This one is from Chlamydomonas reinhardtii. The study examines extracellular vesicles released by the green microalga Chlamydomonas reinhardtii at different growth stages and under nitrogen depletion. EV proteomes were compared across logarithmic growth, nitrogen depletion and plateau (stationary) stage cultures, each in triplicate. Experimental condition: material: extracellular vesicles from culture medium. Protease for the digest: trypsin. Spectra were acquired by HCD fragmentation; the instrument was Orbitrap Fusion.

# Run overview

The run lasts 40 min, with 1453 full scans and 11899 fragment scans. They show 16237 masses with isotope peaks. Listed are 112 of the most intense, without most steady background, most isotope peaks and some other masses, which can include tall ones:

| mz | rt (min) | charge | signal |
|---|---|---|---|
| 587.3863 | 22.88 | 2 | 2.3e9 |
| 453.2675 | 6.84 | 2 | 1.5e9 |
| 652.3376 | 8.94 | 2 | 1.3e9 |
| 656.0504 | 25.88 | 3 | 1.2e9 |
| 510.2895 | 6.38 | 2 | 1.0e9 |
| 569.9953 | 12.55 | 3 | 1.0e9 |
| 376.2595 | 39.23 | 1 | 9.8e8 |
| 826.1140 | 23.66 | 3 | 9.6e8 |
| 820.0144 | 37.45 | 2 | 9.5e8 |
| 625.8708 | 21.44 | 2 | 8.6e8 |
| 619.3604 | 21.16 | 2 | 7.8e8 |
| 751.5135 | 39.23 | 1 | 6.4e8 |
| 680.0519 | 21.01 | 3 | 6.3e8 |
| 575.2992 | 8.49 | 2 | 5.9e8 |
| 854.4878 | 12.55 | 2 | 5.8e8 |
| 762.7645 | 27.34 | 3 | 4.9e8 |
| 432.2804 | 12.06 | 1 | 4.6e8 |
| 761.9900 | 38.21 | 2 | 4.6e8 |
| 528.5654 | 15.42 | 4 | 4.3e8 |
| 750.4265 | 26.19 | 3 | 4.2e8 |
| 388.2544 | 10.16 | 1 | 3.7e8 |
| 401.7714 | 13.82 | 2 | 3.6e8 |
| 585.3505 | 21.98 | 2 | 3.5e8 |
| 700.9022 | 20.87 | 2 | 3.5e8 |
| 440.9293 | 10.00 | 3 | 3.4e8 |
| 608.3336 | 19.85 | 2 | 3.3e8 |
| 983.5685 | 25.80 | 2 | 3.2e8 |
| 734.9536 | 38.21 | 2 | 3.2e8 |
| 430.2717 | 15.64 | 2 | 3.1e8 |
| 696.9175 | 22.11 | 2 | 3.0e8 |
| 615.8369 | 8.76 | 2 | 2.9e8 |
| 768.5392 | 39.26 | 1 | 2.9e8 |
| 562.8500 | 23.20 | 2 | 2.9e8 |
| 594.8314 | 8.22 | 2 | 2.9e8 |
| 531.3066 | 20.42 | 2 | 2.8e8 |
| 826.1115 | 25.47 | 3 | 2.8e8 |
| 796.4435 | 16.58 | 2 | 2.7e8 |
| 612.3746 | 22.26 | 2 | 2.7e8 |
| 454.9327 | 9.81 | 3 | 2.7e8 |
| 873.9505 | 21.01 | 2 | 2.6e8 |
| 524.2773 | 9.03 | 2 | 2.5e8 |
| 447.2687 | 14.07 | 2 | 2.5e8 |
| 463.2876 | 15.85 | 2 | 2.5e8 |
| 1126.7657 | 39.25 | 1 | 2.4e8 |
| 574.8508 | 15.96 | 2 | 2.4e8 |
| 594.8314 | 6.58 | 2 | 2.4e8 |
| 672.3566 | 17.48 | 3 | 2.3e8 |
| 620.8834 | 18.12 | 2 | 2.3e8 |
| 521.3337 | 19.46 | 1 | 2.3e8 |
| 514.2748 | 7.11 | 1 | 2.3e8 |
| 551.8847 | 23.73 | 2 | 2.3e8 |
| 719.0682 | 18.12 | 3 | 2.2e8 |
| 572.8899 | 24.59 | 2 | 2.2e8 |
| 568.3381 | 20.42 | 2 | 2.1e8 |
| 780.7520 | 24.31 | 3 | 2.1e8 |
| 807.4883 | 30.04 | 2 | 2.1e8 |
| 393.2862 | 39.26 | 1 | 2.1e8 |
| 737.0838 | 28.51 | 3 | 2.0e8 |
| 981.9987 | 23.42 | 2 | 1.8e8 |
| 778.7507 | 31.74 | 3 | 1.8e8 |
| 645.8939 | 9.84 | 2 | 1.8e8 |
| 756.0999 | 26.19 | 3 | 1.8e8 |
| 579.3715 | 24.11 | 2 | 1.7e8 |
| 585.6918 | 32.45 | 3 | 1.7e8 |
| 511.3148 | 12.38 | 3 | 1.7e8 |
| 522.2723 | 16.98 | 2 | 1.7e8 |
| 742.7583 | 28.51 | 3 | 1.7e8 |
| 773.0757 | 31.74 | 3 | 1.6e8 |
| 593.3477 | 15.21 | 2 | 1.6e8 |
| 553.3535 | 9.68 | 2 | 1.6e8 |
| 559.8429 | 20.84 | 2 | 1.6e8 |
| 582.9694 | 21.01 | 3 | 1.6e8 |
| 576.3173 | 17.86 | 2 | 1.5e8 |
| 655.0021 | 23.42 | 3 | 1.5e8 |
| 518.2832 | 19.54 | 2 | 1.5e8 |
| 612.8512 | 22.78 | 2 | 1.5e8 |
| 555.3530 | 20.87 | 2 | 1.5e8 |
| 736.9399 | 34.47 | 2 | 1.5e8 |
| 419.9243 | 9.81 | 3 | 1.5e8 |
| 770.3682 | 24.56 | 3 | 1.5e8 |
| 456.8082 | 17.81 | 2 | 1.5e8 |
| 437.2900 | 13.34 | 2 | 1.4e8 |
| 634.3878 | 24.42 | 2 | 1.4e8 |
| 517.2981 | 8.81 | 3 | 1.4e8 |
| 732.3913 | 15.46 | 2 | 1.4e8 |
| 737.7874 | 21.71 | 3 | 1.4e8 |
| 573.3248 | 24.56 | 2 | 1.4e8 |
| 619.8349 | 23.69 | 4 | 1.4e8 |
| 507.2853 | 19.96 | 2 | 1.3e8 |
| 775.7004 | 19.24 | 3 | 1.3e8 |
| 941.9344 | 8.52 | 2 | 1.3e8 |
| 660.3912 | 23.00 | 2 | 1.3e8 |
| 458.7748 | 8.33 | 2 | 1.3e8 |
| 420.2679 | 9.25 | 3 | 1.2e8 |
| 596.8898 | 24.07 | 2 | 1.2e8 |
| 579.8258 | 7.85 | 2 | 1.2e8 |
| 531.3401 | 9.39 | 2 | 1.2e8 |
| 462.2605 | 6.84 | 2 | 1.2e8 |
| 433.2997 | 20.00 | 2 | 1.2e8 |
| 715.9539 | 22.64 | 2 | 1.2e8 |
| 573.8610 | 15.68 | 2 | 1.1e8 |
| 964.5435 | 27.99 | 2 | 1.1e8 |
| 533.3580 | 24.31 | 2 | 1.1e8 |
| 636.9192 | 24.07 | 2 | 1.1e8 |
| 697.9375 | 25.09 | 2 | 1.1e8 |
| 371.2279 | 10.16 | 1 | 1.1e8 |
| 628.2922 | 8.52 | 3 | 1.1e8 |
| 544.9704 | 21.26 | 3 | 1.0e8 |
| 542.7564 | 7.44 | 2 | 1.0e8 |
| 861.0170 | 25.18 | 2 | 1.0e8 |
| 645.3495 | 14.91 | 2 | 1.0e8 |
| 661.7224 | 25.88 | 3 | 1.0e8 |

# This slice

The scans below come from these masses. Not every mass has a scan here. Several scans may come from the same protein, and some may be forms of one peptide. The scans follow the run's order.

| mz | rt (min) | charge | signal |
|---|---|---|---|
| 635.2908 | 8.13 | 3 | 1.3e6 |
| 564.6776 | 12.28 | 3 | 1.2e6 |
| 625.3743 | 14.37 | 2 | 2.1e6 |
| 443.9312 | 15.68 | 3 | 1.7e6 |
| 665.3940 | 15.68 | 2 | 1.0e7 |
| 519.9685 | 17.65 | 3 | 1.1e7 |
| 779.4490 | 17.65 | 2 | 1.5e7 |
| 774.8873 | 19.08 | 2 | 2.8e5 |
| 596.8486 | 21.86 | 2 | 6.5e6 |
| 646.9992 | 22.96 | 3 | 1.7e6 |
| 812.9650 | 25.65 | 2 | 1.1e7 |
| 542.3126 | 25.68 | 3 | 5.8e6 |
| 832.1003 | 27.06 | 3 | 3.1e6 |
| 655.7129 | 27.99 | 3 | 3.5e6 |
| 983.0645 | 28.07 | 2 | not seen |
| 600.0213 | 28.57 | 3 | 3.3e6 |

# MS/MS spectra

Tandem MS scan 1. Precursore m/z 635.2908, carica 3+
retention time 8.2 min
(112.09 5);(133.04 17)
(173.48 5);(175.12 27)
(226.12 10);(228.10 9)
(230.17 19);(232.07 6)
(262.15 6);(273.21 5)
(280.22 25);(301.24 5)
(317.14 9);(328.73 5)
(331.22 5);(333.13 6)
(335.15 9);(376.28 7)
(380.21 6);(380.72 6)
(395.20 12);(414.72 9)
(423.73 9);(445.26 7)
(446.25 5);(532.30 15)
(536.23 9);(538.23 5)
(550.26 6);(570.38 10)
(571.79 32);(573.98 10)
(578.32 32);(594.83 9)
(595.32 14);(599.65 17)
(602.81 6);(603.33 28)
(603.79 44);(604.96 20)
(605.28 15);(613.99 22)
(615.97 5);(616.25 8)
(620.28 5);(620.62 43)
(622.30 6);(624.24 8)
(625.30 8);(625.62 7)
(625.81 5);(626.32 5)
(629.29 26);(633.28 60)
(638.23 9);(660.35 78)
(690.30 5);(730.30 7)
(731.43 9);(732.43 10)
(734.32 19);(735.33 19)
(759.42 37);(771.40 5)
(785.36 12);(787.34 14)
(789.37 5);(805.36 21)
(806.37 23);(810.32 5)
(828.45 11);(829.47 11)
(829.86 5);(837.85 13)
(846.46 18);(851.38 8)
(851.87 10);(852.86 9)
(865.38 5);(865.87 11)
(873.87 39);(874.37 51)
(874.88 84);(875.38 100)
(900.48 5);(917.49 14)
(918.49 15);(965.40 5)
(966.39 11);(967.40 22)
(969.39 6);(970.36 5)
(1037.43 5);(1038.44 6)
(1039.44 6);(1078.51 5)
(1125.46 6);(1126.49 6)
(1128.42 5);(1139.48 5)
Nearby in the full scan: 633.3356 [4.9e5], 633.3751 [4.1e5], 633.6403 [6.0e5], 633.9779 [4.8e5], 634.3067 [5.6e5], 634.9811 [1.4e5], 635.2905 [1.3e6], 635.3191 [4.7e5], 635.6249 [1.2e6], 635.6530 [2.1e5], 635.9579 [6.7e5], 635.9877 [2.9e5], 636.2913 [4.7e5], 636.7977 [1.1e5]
Assignments: -
ID: no reliable match

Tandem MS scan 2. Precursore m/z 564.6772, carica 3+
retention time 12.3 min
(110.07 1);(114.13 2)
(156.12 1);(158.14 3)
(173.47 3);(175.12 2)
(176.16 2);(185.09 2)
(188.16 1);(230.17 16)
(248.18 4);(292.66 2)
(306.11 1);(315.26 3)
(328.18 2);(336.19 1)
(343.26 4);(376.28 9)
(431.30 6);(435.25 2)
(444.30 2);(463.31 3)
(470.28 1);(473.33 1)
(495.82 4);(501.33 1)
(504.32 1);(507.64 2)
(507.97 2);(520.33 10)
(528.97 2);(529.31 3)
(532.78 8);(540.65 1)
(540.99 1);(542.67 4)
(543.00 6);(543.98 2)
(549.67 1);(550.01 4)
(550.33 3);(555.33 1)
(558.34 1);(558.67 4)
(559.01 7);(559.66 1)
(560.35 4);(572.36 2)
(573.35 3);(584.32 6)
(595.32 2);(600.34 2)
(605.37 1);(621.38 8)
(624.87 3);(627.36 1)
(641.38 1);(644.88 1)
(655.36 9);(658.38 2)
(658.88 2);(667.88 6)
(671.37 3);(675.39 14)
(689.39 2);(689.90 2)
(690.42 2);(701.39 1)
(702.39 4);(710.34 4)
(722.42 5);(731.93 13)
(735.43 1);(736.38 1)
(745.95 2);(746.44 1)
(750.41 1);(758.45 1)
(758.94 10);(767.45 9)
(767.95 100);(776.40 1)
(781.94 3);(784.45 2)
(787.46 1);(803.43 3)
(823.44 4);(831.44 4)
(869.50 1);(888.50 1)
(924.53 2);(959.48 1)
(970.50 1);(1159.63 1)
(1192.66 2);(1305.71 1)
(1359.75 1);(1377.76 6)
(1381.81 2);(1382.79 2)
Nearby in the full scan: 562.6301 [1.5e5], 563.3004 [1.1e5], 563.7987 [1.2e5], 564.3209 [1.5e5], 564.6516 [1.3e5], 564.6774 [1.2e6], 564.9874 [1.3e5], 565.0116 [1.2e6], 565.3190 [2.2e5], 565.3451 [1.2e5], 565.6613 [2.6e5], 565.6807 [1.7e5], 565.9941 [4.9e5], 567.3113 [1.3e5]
Assignments:
y1	376.28
y3^2	431.30
y4^2	495.82
y5^2	560.35
y6^2	624.87
y7^2	675.39
b1	343.26
b2	444.30
b3	573.35
b4	702.39
b5	831.44
b6	959.48
b7^2	658.88
b3-18	555.33
a1	315.26
a5	803.43
precursor-18^3	558.67
precursor-17^3	559.01
cleaved tag	230.17
ID: [TMT6plex]-LTEEEQK[TMT6plex]K[TMT6plex] [99%]
From: Elongation factor 3 (CHLRE_04g222700v5, A8ISZ1)

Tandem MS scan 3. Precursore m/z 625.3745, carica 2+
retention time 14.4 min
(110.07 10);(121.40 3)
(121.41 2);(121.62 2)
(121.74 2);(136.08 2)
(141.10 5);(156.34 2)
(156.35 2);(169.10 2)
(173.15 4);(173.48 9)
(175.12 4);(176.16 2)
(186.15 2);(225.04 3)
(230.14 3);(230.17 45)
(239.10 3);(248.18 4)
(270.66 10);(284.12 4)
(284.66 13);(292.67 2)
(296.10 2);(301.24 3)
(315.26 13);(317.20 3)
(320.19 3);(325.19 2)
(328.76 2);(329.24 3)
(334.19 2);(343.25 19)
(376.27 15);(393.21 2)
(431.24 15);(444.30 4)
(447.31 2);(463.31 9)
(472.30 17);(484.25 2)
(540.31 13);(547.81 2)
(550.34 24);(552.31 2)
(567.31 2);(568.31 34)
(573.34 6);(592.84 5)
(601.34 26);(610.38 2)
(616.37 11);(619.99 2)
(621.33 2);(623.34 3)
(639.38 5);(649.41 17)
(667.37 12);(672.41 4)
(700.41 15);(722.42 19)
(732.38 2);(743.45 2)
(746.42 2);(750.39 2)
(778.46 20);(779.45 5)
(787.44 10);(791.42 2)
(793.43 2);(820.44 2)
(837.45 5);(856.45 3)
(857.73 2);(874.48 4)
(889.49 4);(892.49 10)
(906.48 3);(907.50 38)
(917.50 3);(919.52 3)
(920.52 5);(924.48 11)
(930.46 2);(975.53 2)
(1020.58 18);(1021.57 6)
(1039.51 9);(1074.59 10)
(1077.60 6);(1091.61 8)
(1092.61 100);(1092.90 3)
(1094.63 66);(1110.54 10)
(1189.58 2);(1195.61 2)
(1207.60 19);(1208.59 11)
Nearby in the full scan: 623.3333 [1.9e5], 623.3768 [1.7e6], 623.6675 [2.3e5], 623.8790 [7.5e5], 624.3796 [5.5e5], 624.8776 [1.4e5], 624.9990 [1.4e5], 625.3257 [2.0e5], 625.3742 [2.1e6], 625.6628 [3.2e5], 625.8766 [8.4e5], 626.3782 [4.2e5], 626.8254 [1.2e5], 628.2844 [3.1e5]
Assignments:
y1	376.27
y2	463.31
y3	550.34
y4	649.41
y5	778.46
y6	907.50
b1	343.25
b2	472.30
b3	601.34
b4	700.41
b5	787.44
b6	874.48
y6-18	889.49
a1	315.26
a2	444.30
a3	573.34
a4	672.41
precursor-18^2	616.37
cleaved tag	230.17
ID: [TMT6plex]-IEEVSSK[TMT6plex] [99%]
From: Elongation factor 3 (CHLRE_04g222700v5, A8ISZ1)

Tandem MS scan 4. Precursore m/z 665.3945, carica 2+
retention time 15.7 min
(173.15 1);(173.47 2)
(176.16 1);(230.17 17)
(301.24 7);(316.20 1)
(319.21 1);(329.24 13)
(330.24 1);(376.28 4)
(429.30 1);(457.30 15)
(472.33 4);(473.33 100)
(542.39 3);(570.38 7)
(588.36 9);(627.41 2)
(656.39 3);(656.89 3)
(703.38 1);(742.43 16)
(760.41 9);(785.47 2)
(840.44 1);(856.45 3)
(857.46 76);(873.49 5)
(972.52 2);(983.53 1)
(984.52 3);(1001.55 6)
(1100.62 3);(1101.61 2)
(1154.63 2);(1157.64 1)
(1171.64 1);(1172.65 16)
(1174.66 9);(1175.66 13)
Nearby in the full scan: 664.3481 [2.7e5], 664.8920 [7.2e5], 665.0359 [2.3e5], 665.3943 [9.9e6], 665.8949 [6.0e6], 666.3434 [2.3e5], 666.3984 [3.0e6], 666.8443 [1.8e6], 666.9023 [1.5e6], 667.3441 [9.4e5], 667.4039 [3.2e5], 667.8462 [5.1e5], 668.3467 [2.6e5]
Assignments:
y1	376.28
y2	473.33
y3	588.36
y4	703.38
y5	760.41
y6	873.49
y7	1001.55
b1	329.24
b2	457.30
b3	570.38
b4	627.41
b5	742.43
b6	857.46
y7-18	983.53
y7-17	984.52
b6-17	840.44
a1	301.24
a2	429.30
a3	542.39
precursor-18^2	656.39
cleaved tag	230.17
precursor-18^2+i	656.89
ID: [TMT6plex]-VQIGDDPK[TMT6plex] [99%]
From: Elongation factor 3 (CHLRE_04g222700v5, A8ISZ1)

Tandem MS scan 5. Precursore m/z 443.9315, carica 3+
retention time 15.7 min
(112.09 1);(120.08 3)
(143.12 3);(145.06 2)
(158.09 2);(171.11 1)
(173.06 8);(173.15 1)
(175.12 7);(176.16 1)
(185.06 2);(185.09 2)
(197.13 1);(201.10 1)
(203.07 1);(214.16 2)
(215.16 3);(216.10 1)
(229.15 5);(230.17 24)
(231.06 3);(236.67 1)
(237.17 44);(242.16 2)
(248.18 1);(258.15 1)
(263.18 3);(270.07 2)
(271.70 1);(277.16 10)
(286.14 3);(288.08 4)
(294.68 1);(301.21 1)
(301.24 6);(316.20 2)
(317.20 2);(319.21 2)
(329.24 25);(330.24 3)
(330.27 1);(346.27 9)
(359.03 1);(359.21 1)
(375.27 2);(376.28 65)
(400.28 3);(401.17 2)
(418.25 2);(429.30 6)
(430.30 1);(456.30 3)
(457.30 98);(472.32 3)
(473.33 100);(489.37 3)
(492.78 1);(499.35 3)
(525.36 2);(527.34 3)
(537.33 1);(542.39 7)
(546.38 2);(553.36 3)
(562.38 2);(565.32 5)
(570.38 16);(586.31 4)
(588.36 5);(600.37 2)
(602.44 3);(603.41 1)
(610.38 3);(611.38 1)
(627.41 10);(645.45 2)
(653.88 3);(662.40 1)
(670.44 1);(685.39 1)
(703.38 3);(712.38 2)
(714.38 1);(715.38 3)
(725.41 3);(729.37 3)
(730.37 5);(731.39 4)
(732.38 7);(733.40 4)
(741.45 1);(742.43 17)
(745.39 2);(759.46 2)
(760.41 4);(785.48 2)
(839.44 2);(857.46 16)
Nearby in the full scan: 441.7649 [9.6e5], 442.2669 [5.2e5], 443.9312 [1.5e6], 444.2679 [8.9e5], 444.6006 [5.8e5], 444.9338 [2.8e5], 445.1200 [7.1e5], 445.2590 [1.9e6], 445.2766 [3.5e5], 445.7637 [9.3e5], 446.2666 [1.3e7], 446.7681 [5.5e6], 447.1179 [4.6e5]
The same neutral mass as scan 4, at another charge and at about the same time. The peaks in common include scan 4's b4, b5, b6, y1, y2, y3, y4 and y5.
Assignments:
y1	376.28
y2	473.33
y2^2	237.17
y3	588.36
y3^2	294.68
y4	703.38
y5	760.41
b1	329.24
b2	457.30
b3	570.38
b4	627.41
b5	742.43
b6	857.46
b3-17	553.36
b4-17	610.38
b5-17	725.41
b6-18	839.44
a1	301.24
a2	429.30
a3	542.39
int. IG-28	143.12
int. GD-28	145.06
int. IG	171.11
int. GD	173.06
int. DD-28	203.07
int. DD	231.06
int. IGD	286.14
int. GDD	288.08
int. IGDD	401.17
cleaved tag	230.17
ID: [TMT6plex]-VQIGDDPK[TMT6plex] [99%]
From: Elongation factor 3 (CHLRE_04g222700v5, A8ISZ1)

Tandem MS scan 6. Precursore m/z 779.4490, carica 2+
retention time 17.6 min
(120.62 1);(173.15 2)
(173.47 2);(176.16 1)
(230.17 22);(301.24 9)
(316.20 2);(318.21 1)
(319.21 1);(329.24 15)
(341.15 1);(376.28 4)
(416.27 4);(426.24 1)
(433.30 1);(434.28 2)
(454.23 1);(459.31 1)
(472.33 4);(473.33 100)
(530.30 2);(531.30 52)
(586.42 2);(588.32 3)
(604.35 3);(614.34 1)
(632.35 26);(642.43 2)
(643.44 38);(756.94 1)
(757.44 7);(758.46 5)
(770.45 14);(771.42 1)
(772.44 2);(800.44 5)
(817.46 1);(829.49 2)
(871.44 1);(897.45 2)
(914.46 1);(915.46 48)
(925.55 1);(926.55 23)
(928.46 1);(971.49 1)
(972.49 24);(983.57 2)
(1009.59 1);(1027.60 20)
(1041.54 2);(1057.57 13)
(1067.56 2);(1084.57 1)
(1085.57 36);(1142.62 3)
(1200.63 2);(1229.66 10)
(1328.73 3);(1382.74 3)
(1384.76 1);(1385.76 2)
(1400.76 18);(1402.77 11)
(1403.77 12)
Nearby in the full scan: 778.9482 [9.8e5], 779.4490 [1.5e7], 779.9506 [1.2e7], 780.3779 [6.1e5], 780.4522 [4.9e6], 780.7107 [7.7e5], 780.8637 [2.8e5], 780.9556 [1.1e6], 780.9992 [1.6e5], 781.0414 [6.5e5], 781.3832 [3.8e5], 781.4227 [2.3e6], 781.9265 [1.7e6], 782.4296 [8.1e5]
Assignments:
y1	376.28
y2	473.33
y3	586.42
y4	643.44
y5	758.46
y6	829.49
y7	926.55
y8	1027.60
y9	1142.62
y10	1229.66
b1	329.24
b2	416.27
b3	531.30
b4	632.35
b6	800.44
b7	915.46
b8	972.49
b9	1085.57
y8-18	1009.59
b4-18	614.34
b7-18	897.45
b9-18	1067.56
a1	301.24
a4	604.35
a6	772.44
a9	1057.57
precursor-18^2	770.45
int. PADG	341.15
int. PADGI	454.23
cleaved tag	230.17
ID: [TMT6plex]-VSDTPADGIPK[TMT6plex] [99%]
From: Ysc84 actin-binding domain-containing protein (CHLRE_12g541400v5, A0A2K3D6V9)

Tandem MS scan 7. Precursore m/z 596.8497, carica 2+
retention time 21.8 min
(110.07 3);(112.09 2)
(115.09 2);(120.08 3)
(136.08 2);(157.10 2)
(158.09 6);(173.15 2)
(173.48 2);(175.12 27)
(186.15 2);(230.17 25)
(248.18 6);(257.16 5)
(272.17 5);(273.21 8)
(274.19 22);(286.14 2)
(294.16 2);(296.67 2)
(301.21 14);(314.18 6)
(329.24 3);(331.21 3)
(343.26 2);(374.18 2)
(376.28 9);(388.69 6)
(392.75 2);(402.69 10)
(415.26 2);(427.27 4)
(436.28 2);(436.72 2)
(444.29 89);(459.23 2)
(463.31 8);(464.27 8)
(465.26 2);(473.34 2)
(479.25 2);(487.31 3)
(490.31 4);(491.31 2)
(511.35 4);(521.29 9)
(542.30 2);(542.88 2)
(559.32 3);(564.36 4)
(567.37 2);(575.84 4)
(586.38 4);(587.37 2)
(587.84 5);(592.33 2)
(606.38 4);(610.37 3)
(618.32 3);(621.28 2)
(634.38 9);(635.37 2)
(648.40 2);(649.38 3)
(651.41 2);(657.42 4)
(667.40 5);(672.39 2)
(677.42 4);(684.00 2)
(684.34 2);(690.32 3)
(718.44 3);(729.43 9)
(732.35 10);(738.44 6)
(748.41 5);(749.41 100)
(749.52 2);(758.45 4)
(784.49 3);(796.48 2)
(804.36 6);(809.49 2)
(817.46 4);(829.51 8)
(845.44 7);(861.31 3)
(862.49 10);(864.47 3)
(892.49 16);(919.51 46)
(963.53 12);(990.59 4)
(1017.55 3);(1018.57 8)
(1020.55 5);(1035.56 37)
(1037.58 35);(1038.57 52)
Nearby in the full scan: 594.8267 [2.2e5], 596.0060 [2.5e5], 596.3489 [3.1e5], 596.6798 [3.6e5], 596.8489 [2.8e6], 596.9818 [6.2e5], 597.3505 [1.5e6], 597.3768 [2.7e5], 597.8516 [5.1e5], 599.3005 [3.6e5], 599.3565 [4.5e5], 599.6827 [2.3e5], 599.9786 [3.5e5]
Assignments:
y1	175.12
y2	274.19
y3	331.21
y4	444.29
y5	559.32
y7	729.43
y8	892.49
b1	301.21
b2	464.27
b3	521.29
b4	634.38
b5	749.41
b6	862.49
b7	919.51
b8	1018.57
y1-17	158.09
y2-17	257.16
y3-17	314.18
y4-17	427.27
y5-17	542.30
a1	273.21
a2	436.28
a4	606.38
a8	990.59
precursor-18^2	587.84
int. GV	157.10
int. GID	286.14
imm(R-17)	112.09
imm(Y)	136.08
cleaved tag	230.17
ID: [TMT6plex]-AYGIDLGVR [99%]
From: methylenetetrahydrofolate reductase (NADH) (CHLRE_10g433600v5, A0A2K3DA10)

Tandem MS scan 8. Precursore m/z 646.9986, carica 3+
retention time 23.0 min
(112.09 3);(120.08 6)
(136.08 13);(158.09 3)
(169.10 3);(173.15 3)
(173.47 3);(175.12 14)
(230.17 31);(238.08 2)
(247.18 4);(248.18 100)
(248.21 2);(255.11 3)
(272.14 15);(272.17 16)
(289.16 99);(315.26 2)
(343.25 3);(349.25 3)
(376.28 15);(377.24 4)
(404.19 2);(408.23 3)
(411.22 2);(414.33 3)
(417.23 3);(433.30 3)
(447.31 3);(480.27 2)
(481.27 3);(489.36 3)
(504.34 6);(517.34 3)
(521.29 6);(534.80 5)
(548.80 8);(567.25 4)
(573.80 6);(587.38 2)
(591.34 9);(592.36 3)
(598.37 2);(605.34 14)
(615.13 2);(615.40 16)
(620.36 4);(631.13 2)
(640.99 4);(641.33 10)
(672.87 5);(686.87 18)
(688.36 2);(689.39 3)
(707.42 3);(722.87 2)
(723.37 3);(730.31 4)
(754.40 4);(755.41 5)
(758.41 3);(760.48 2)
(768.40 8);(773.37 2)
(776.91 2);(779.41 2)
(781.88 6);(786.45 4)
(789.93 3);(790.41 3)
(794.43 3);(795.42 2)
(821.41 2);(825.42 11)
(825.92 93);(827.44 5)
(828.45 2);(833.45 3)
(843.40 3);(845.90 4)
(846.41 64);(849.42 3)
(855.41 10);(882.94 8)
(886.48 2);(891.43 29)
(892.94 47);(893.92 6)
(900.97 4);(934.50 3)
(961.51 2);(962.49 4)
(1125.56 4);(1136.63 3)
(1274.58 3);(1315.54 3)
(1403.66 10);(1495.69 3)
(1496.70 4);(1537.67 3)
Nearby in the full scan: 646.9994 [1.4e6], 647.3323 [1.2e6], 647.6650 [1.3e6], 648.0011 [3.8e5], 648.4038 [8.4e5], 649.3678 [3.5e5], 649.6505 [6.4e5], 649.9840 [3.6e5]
Assignments: -
ID: no peptide assigned

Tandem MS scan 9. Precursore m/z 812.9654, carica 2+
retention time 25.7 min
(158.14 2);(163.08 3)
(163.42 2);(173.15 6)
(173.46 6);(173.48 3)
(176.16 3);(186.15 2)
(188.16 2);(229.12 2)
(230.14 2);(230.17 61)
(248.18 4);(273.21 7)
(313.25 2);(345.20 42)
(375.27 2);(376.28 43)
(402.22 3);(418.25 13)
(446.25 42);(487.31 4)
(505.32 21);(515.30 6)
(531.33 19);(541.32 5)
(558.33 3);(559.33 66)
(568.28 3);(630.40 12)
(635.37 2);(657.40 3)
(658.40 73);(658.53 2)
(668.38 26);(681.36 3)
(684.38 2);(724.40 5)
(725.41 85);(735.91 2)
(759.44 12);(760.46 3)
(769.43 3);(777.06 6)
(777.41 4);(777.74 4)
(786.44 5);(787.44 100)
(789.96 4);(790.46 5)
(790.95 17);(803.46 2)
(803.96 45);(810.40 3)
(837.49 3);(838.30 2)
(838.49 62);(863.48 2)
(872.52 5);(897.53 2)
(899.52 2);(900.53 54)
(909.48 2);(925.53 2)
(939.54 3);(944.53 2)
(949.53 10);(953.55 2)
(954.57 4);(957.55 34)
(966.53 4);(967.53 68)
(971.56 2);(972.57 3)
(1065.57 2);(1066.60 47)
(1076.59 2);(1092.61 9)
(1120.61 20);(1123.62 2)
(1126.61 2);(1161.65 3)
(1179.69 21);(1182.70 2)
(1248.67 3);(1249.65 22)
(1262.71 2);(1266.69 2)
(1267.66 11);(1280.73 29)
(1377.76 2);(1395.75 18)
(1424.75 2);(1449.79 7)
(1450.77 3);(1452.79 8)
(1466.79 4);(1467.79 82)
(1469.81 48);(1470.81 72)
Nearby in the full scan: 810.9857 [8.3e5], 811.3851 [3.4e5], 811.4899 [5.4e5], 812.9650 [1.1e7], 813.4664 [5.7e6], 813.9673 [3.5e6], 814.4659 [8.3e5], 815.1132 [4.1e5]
Assignments:
y1	376.28
y2	505.32
y3	668.38
y4	725.41
y5	838.49
y6	967.53
y7	1066.60
y8	1179.69
y9	1280.73
b1	345.20
b2	446.25
b3	559.33
b4	658.40
b5	787.44
b6	900.53
b7	957.55
b8	1120.61
b9	1249.65
y2-18	487.31
y6-18	949.53
b3-18	541.32
b5-18	769.43
b7-18	939.54
a2	418.25
a3	531.33
a4	630.40
a5	759.44
a8	1092.61
precursor-18^2	803.96
int. VE	229.12
cleaved tag	230.17
ID: [TMT6plex]-DTLVELGYEK[TMT6plex] [99%]
From: Elongation factor 3 (CHLRE_04g222700v5, A8ISZ1)

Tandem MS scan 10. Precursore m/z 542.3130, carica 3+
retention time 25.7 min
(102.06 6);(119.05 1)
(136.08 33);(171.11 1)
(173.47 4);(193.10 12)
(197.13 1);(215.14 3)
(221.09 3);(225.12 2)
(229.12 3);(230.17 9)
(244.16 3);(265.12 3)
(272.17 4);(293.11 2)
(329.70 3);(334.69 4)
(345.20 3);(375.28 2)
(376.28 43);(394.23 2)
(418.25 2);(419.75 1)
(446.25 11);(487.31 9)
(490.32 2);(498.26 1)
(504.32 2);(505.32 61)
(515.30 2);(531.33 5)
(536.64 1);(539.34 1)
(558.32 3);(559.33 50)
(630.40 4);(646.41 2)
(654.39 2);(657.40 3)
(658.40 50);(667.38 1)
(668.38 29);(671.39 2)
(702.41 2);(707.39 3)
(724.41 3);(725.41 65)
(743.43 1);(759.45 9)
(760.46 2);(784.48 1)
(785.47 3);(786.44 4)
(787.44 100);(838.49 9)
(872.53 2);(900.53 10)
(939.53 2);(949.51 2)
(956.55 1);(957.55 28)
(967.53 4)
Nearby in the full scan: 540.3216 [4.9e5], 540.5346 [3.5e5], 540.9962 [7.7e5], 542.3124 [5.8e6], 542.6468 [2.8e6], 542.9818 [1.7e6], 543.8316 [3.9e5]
Same neutral mass as scan 9, in a different charge state and at about the same time. The peaks in common include scan 9's b6, b7, y1, y2, y3, y4, y5 and y6.
Assignments:
y1	376.28
y2	505.32
y3	668.38
y3^2	334.69
y4	725.41
y5	838.49
y5^2	419.75
y6	967.53
b1	345.20
b2	446.25
b3	559.33
b4	658.40
b5	787.44
b6	900.53
b7	957.55
y2-18	487.31
y2-18^2	244.16
y4-18	707.39
b7-18	939.53
a2	418.25
a3	531.33
a4	630.40
a5	759.45
a6	872.53
int. LG	171.11
int. GY-28	193.10
int. TL-18	197.13
int. TL	215.14
int. GY	221.09
int. VE	229.12
int. YE-28	265.12
int. YE	293.11
imm(E)	102.06
imm(Y)	136.08
cleaved tag	230.17
ID: [TMT6plex]-DTLVELGYEK[TMT6plex] [99%]
From: Elongation factor 3 (CHLRE_04g222700v5, A8ISZ1)

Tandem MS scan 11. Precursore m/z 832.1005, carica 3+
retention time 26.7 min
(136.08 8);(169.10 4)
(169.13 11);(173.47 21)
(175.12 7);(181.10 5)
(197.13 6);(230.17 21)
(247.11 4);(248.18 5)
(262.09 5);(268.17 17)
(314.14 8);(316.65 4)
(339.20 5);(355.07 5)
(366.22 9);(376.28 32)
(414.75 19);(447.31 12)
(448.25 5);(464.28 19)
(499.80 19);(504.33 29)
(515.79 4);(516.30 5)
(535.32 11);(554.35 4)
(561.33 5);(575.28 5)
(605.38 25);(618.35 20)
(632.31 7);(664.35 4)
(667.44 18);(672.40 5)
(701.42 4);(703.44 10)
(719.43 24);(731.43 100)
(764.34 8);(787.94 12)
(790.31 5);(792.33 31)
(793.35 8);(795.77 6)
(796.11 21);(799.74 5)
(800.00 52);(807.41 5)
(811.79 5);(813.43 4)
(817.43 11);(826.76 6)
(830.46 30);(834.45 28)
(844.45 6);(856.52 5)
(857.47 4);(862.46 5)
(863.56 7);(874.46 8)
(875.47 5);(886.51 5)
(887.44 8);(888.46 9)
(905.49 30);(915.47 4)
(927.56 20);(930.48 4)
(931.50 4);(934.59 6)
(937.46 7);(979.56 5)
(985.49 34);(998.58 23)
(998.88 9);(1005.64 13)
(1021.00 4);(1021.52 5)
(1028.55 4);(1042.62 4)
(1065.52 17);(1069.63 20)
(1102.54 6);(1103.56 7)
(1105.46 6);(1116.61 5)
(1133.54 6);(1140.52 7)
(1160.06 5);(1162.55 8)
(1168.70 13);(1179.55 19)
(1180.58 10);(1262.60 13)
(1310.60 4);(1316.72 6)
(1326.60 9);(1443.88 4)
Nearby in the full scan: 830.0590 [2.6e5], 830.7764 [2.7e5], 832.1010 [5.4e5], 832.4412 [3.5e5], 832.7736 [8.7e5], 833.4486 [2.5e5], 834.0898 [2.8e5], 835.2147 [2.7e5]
Assignments:
y1	376.28
y2	447.31
y3	504.33
y4	605.38
y5	719.43
y6	834.45
y7	905.49
y8	1065.52
y9	1179.55
y10	1326.60
b2	448.25
b3	561.33
b4	618.35
b5	731.43
b7	927.56
b8	998.58
b9	1069.63
b10	1168.70
y5-18	701.42
y6-17	817.43
y7-17	888.46
y9-17	1162.55
y10-64	1262.60
y16-17^2	930.48
b4-64	554.35
b5-64	667.44
b7-64	863.56
b8-64	934.59
b9-64	1005.64
a5	703.44
int. GLP	268.17
int. PVAA	339.20
cleaved tag	230.17
ID: [TMT6plex]-M[Oxidation]ALGLPVAAVM[Oxidation]NC[Carbamidomethyl]ADNTGAK[TMT6plex] [99%]
From: Uncharacterized protein (CHLRE_04g211800v5, A8J9W0)

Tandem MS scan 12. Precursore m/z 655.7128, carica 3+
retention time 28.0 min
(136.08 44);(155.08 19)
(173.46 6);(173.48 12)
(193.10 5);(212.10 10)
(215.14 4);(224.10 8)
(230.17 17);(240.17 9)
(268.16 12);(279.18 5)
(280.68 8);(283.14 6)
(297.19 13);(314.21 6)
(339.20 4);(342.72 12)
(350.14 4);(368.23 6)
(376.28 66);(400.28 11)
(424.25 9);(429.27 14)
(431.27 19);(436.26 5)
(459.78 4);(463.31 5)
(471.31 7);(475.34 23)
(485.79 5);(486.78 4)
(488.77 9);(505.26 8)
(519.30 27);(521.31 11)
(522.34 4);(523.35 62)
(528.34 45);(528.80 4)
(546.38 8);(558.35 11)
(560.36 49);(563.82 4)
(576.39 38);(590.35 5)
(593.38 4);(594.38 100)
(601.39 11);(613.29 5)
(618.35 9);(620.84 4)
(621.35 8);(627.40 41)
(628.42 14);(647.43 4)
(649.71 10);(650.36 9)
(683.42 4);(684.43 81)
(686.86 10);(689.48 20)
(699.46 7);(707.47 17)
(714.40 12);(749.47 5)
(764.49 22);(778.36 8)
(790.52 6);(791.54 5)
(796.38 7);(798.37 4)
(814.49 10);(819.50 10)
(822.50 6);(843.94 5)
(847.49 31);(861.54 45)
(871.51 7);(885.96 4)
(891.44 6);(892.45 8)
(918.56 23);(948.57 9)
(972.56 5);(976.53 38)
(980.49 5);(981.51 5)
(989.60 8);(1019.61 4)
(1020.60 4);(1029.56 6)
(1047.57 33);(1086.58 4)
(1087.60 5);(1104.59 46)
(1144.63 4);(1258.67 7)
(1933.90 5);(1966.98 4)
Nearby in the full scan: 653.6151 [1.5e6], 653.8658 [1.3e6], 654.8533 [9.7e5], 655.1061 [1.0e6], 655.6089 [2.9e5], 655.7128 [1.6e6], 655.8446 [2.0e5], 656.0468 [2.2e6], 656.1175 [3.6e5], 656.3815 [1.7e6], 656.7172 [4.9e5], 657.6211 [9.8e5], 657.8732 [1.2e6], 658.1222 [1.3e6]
Assignments:
y1	376.28
y2	523.35
y3	594.38
y4	707.47
y5	764.49
y6	861.54
y6^2	431.27
y7	918.56
y7^2	459.78
y8	989.60
b3	429.27
b4	528.34
b5	627.40
b6	684.43
b7	847.49
b8	976.53
b9	1047.57
b10	1104.59
b12	1258.67
b9-18	1029.56
b10-18	1086.58
a7	819.50
precursor-18^3	649.71
int. GP	155.08
int. GPG	212.10
int. PGI	268.16
int. AGPG	283.14
int. PGIA	339.20
imm(Y)	136.08
cleaved tag	230.17
ID: [TMT6plex]-GAAVVGYEAGPGIAFK[TMT6plex] [99%]
From: Ysc84 actin-binding domain-containing protein (CHLRE_12g541400v5, A0A2K3D6V9)
Likely interfering peptide: [TMT6plex]-ALTLADGTTAYVPSK[TMT6plex], 3+, precursor 656.05. Ions: y2 463.31, y3 560.36, b5 699.46, b6 814.49, y5 822.50, b7 871.51, b8 972.56

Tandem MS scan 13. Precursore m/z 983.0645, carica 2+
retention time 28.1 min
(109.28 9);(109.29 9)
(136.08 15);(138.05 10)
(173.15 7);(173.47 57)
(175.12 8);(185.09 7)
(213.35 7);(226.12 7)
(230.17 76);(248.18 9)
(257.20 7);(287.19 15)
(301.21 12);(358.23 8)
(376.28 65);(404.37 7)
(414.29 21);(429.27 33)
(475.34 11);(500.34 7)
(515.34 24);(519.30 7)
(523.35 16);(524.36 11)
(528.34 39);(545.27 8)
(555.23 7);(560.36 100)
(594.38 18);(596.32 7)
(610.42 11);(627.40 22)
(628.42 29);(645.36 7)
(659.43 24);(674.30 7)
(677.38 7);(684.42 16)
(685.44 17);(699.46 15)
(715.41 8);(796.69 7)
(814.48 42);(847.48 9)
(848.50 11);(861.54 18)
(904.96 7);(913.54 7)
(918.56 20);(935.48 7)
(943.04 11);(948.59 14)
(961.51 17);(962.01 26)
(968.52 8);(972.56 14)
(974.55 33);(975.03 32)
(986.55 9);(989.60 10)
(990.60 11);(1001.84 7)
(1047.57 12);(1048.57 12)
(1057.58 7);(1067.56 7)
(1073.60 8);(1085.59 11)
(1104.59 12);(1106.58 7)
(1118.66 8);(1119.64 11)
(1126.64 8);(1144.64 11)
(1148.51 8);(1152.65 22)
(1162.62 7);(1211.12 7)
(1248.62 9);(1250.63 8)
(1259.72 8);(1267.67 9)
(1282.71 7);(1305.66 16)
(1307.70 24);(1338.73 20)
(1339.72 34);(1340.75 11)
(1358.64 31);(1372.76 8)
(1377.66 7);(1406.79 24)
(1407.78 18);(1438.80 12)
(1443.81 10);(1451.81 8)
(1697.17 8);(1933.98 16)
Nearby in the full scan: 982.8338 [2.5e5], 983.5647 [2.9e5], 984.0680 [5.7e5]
Same neutral mass as scan 12, at another charge and at about the same time. Shared peaks include scan 12's b9, b10, y1, y2, y3, y6, y7 and y8.
Assignments:
y1	376.28
y2	523.35
y3	594.38
y6	861.54
y7	918.56
y8	989.60
y11	1338.73
b1	287.19
b2	358.23
b3	429.27
b4	528.34
b5	627.40
b6	684.42
b9	1047.57
b10	1104.59
a4	500.34
precursor-17^2	974.55
int. AGP	226.12
imm(Y)	136.08
cleaved tag	230.17
b9+i	1048.57
ID: [TMT6plex]-GAAVVGYEAGPGIAFK[TMT6plex] [99%]
From: Ysc84 actin-binding domain-containing protein (CHLRE_12g541400v5, A0A2K3D6V9)

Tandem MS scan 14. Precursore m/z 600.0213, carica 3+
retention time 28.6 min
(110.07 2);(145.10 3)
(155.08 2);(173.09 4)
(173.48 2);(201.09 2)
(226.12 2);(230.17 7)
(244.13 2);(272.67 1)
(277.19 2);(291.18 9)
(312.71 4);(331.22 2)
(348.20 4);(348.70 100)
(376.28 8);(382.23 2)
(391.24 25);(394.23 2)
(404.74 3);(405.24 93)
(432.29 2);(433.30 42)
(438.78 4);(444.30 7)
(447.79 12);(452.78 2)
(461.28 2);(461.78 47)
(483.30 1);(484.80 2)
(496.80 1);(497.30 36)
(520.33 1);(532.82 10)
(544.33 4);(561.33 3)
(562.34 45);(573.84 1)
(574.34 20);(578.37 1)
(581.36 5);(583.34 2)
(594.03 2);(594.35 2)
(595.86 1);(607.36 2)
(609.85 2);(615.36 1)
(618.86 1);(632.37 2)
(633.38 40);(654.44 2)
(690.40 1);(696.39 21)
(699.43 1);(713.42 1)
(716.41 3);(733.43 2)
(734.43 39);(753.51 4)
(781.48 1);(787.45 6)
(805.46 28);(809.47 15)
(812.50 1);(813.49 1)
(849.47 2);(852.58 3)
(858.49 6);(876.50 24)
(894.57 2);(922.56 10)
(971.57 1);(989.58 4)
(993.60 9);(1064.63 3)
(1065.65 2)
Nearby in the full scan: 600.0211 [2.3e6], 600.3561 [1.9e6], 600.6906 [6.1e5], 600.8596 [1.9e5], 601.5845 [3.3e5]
Assignments:
y1	376.28
y2	433.30
y3	562.34
y4	633.38
y5	734.43
y6	805.46
y7	876.50
y8	989.58
b1	331.22
b2	444.30
b3	581.36
b3^2	291.18
b4	696.39
b4^2	348.70
b5	809.47
b5^2	405.24
b6	922.56
b6^2	461.78
b7	993.60
b7^2	497.30
b8	1064.63
b8^2	532.82
b9^2	583.34
b10^2	618.86
y3-18	544.33
y3-18^2	272.67
y4-18	615.36
y5-18	716.41
y6-18	787.45
y6-18^2	394.23
y7-18	858.49
y8-18	971.57
b6-18^2	452.78
b9-18^2	574.34
b10-18^2	609.85
a5	781.48
a6	894.57
precursor-17^3	594.35
int. AT-28	145.10
int. AT-18	155.08
int. AT	173.09
int. AE	201.09
int. AAT-18	226.12
int. AAT	244.13
imm(H)	110.07
cleaved tag	230.17
ID: [TMT6plex]-TLHDLLAATAEGK[TMT6plex] [99%]
From: Elongation factor 3 (CHLRE_04g222700v5, A8ISZ1)
Likely interfering peptide: [TMT6plex]-LPTIVVVGGQSSGK[TMT6plex], 3+, precursor 600.71. Ions: y3 520.33, y4 607.36, b4 654.44, b5 753.51, y7 849.47, b6 852.58

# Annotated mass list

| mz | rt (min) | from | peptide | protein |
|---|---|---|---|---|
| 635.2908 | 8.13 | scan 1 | not assigned | - |
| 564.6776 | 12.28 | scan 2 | [TMT6plex]-LTEEEQK[TMT6plex]K[TMT6plex] | Elongation factor 3 (A8ISZ1) |
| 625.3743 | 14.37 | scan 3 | [TMT6plex]-IEEVSSK[TMT6plex] | Elongation factor 3 (A8ISZ1) |
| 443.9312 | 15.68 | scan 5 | [TMT6plex]-VQIGDDPK[TMT6plex] | Elongation factor 3 (A8ISZ1) |
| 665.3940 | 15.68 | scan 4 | [TMT6plex]-VQIGDDPK[TMT6plex] | Elongation factor 3 (A8ISZ1) |
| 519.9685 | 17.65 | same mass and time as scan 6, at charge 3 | [TMT6plex]-VSDTPADGIPK[TMT6plex] | Ysc84 actin-binding domain-containing protein (A0A2K3D6V9) |
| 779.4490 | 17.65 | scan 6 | [TMT6plex]-VSDTPADGIPK[TMT6plex] | Ysc84 actin-binding domain-containing protein (A0A2K3D6V9) |
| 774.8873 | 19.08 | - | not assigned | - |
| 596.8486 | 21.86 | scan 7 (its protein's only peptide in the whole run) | [TMT6plex]-AYGIDLGVR | methylenetetrahydrofolate reductase (NADH) (A0A2K3DA10) (rests on one peptide) |
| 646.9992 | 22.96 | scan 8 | not assigned | - |
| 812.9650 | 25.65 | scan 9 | [TMT6plex]-DTLVELGYEK[TMT6plex] | Elongation factor 3 (A8ISZ1) |
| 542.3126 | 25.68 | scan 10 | [TMT6plex]-DTLVELGYEK[TMT6plex] | Elongation factor 3 (A8ISZ1) |
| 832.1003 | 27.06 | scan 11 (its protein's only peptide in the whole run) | [TMT6plex]-M[Oxidation]ALGLPVAAVM[Oxidation]NC[Carbamidomethyl]ADNTGAK[TMT6plex] | Uncharacterized protein (A8J9W0) (rests on one peptide) |
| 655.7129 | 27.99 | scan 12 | [TMT6plex]-GAAVVGYEAGPGIAFK[TMT6plex] | Ysc84 actin-binding domain-containing protein (A0A2K3D6V9) |
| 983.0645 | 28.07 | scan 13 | [TMT6plex]-GAAVVGYEAGPGIAFK[TMT6plex] | Ysc84 actin-binding domain-containing protein (A0A2K3D6V9) |
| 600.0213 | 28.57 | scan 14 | [TMT6plex]-TLHDLLAATAEGK[TMT6plex] | Elongation factor 3 (A8ISZ1) |

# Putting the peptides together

- Scans 2, 3, 4, 5, 9, 10 and 14: 5 peptides of Elongation factor 3 (CHLRE_04g222700v5, A8ISZ1). These scans cover residues 13-19, 352-364, 796-803, 809-816 and 854-863 of its 1053 residues.
- Scans 6, 12 and 13: 2 peptides of Ysc84 actin-binding domain-containing protein (CHLRE_12g541400v5, A0A2K3D6V9). These scans cover residues 51-66 and 154-164 of its 234 residues.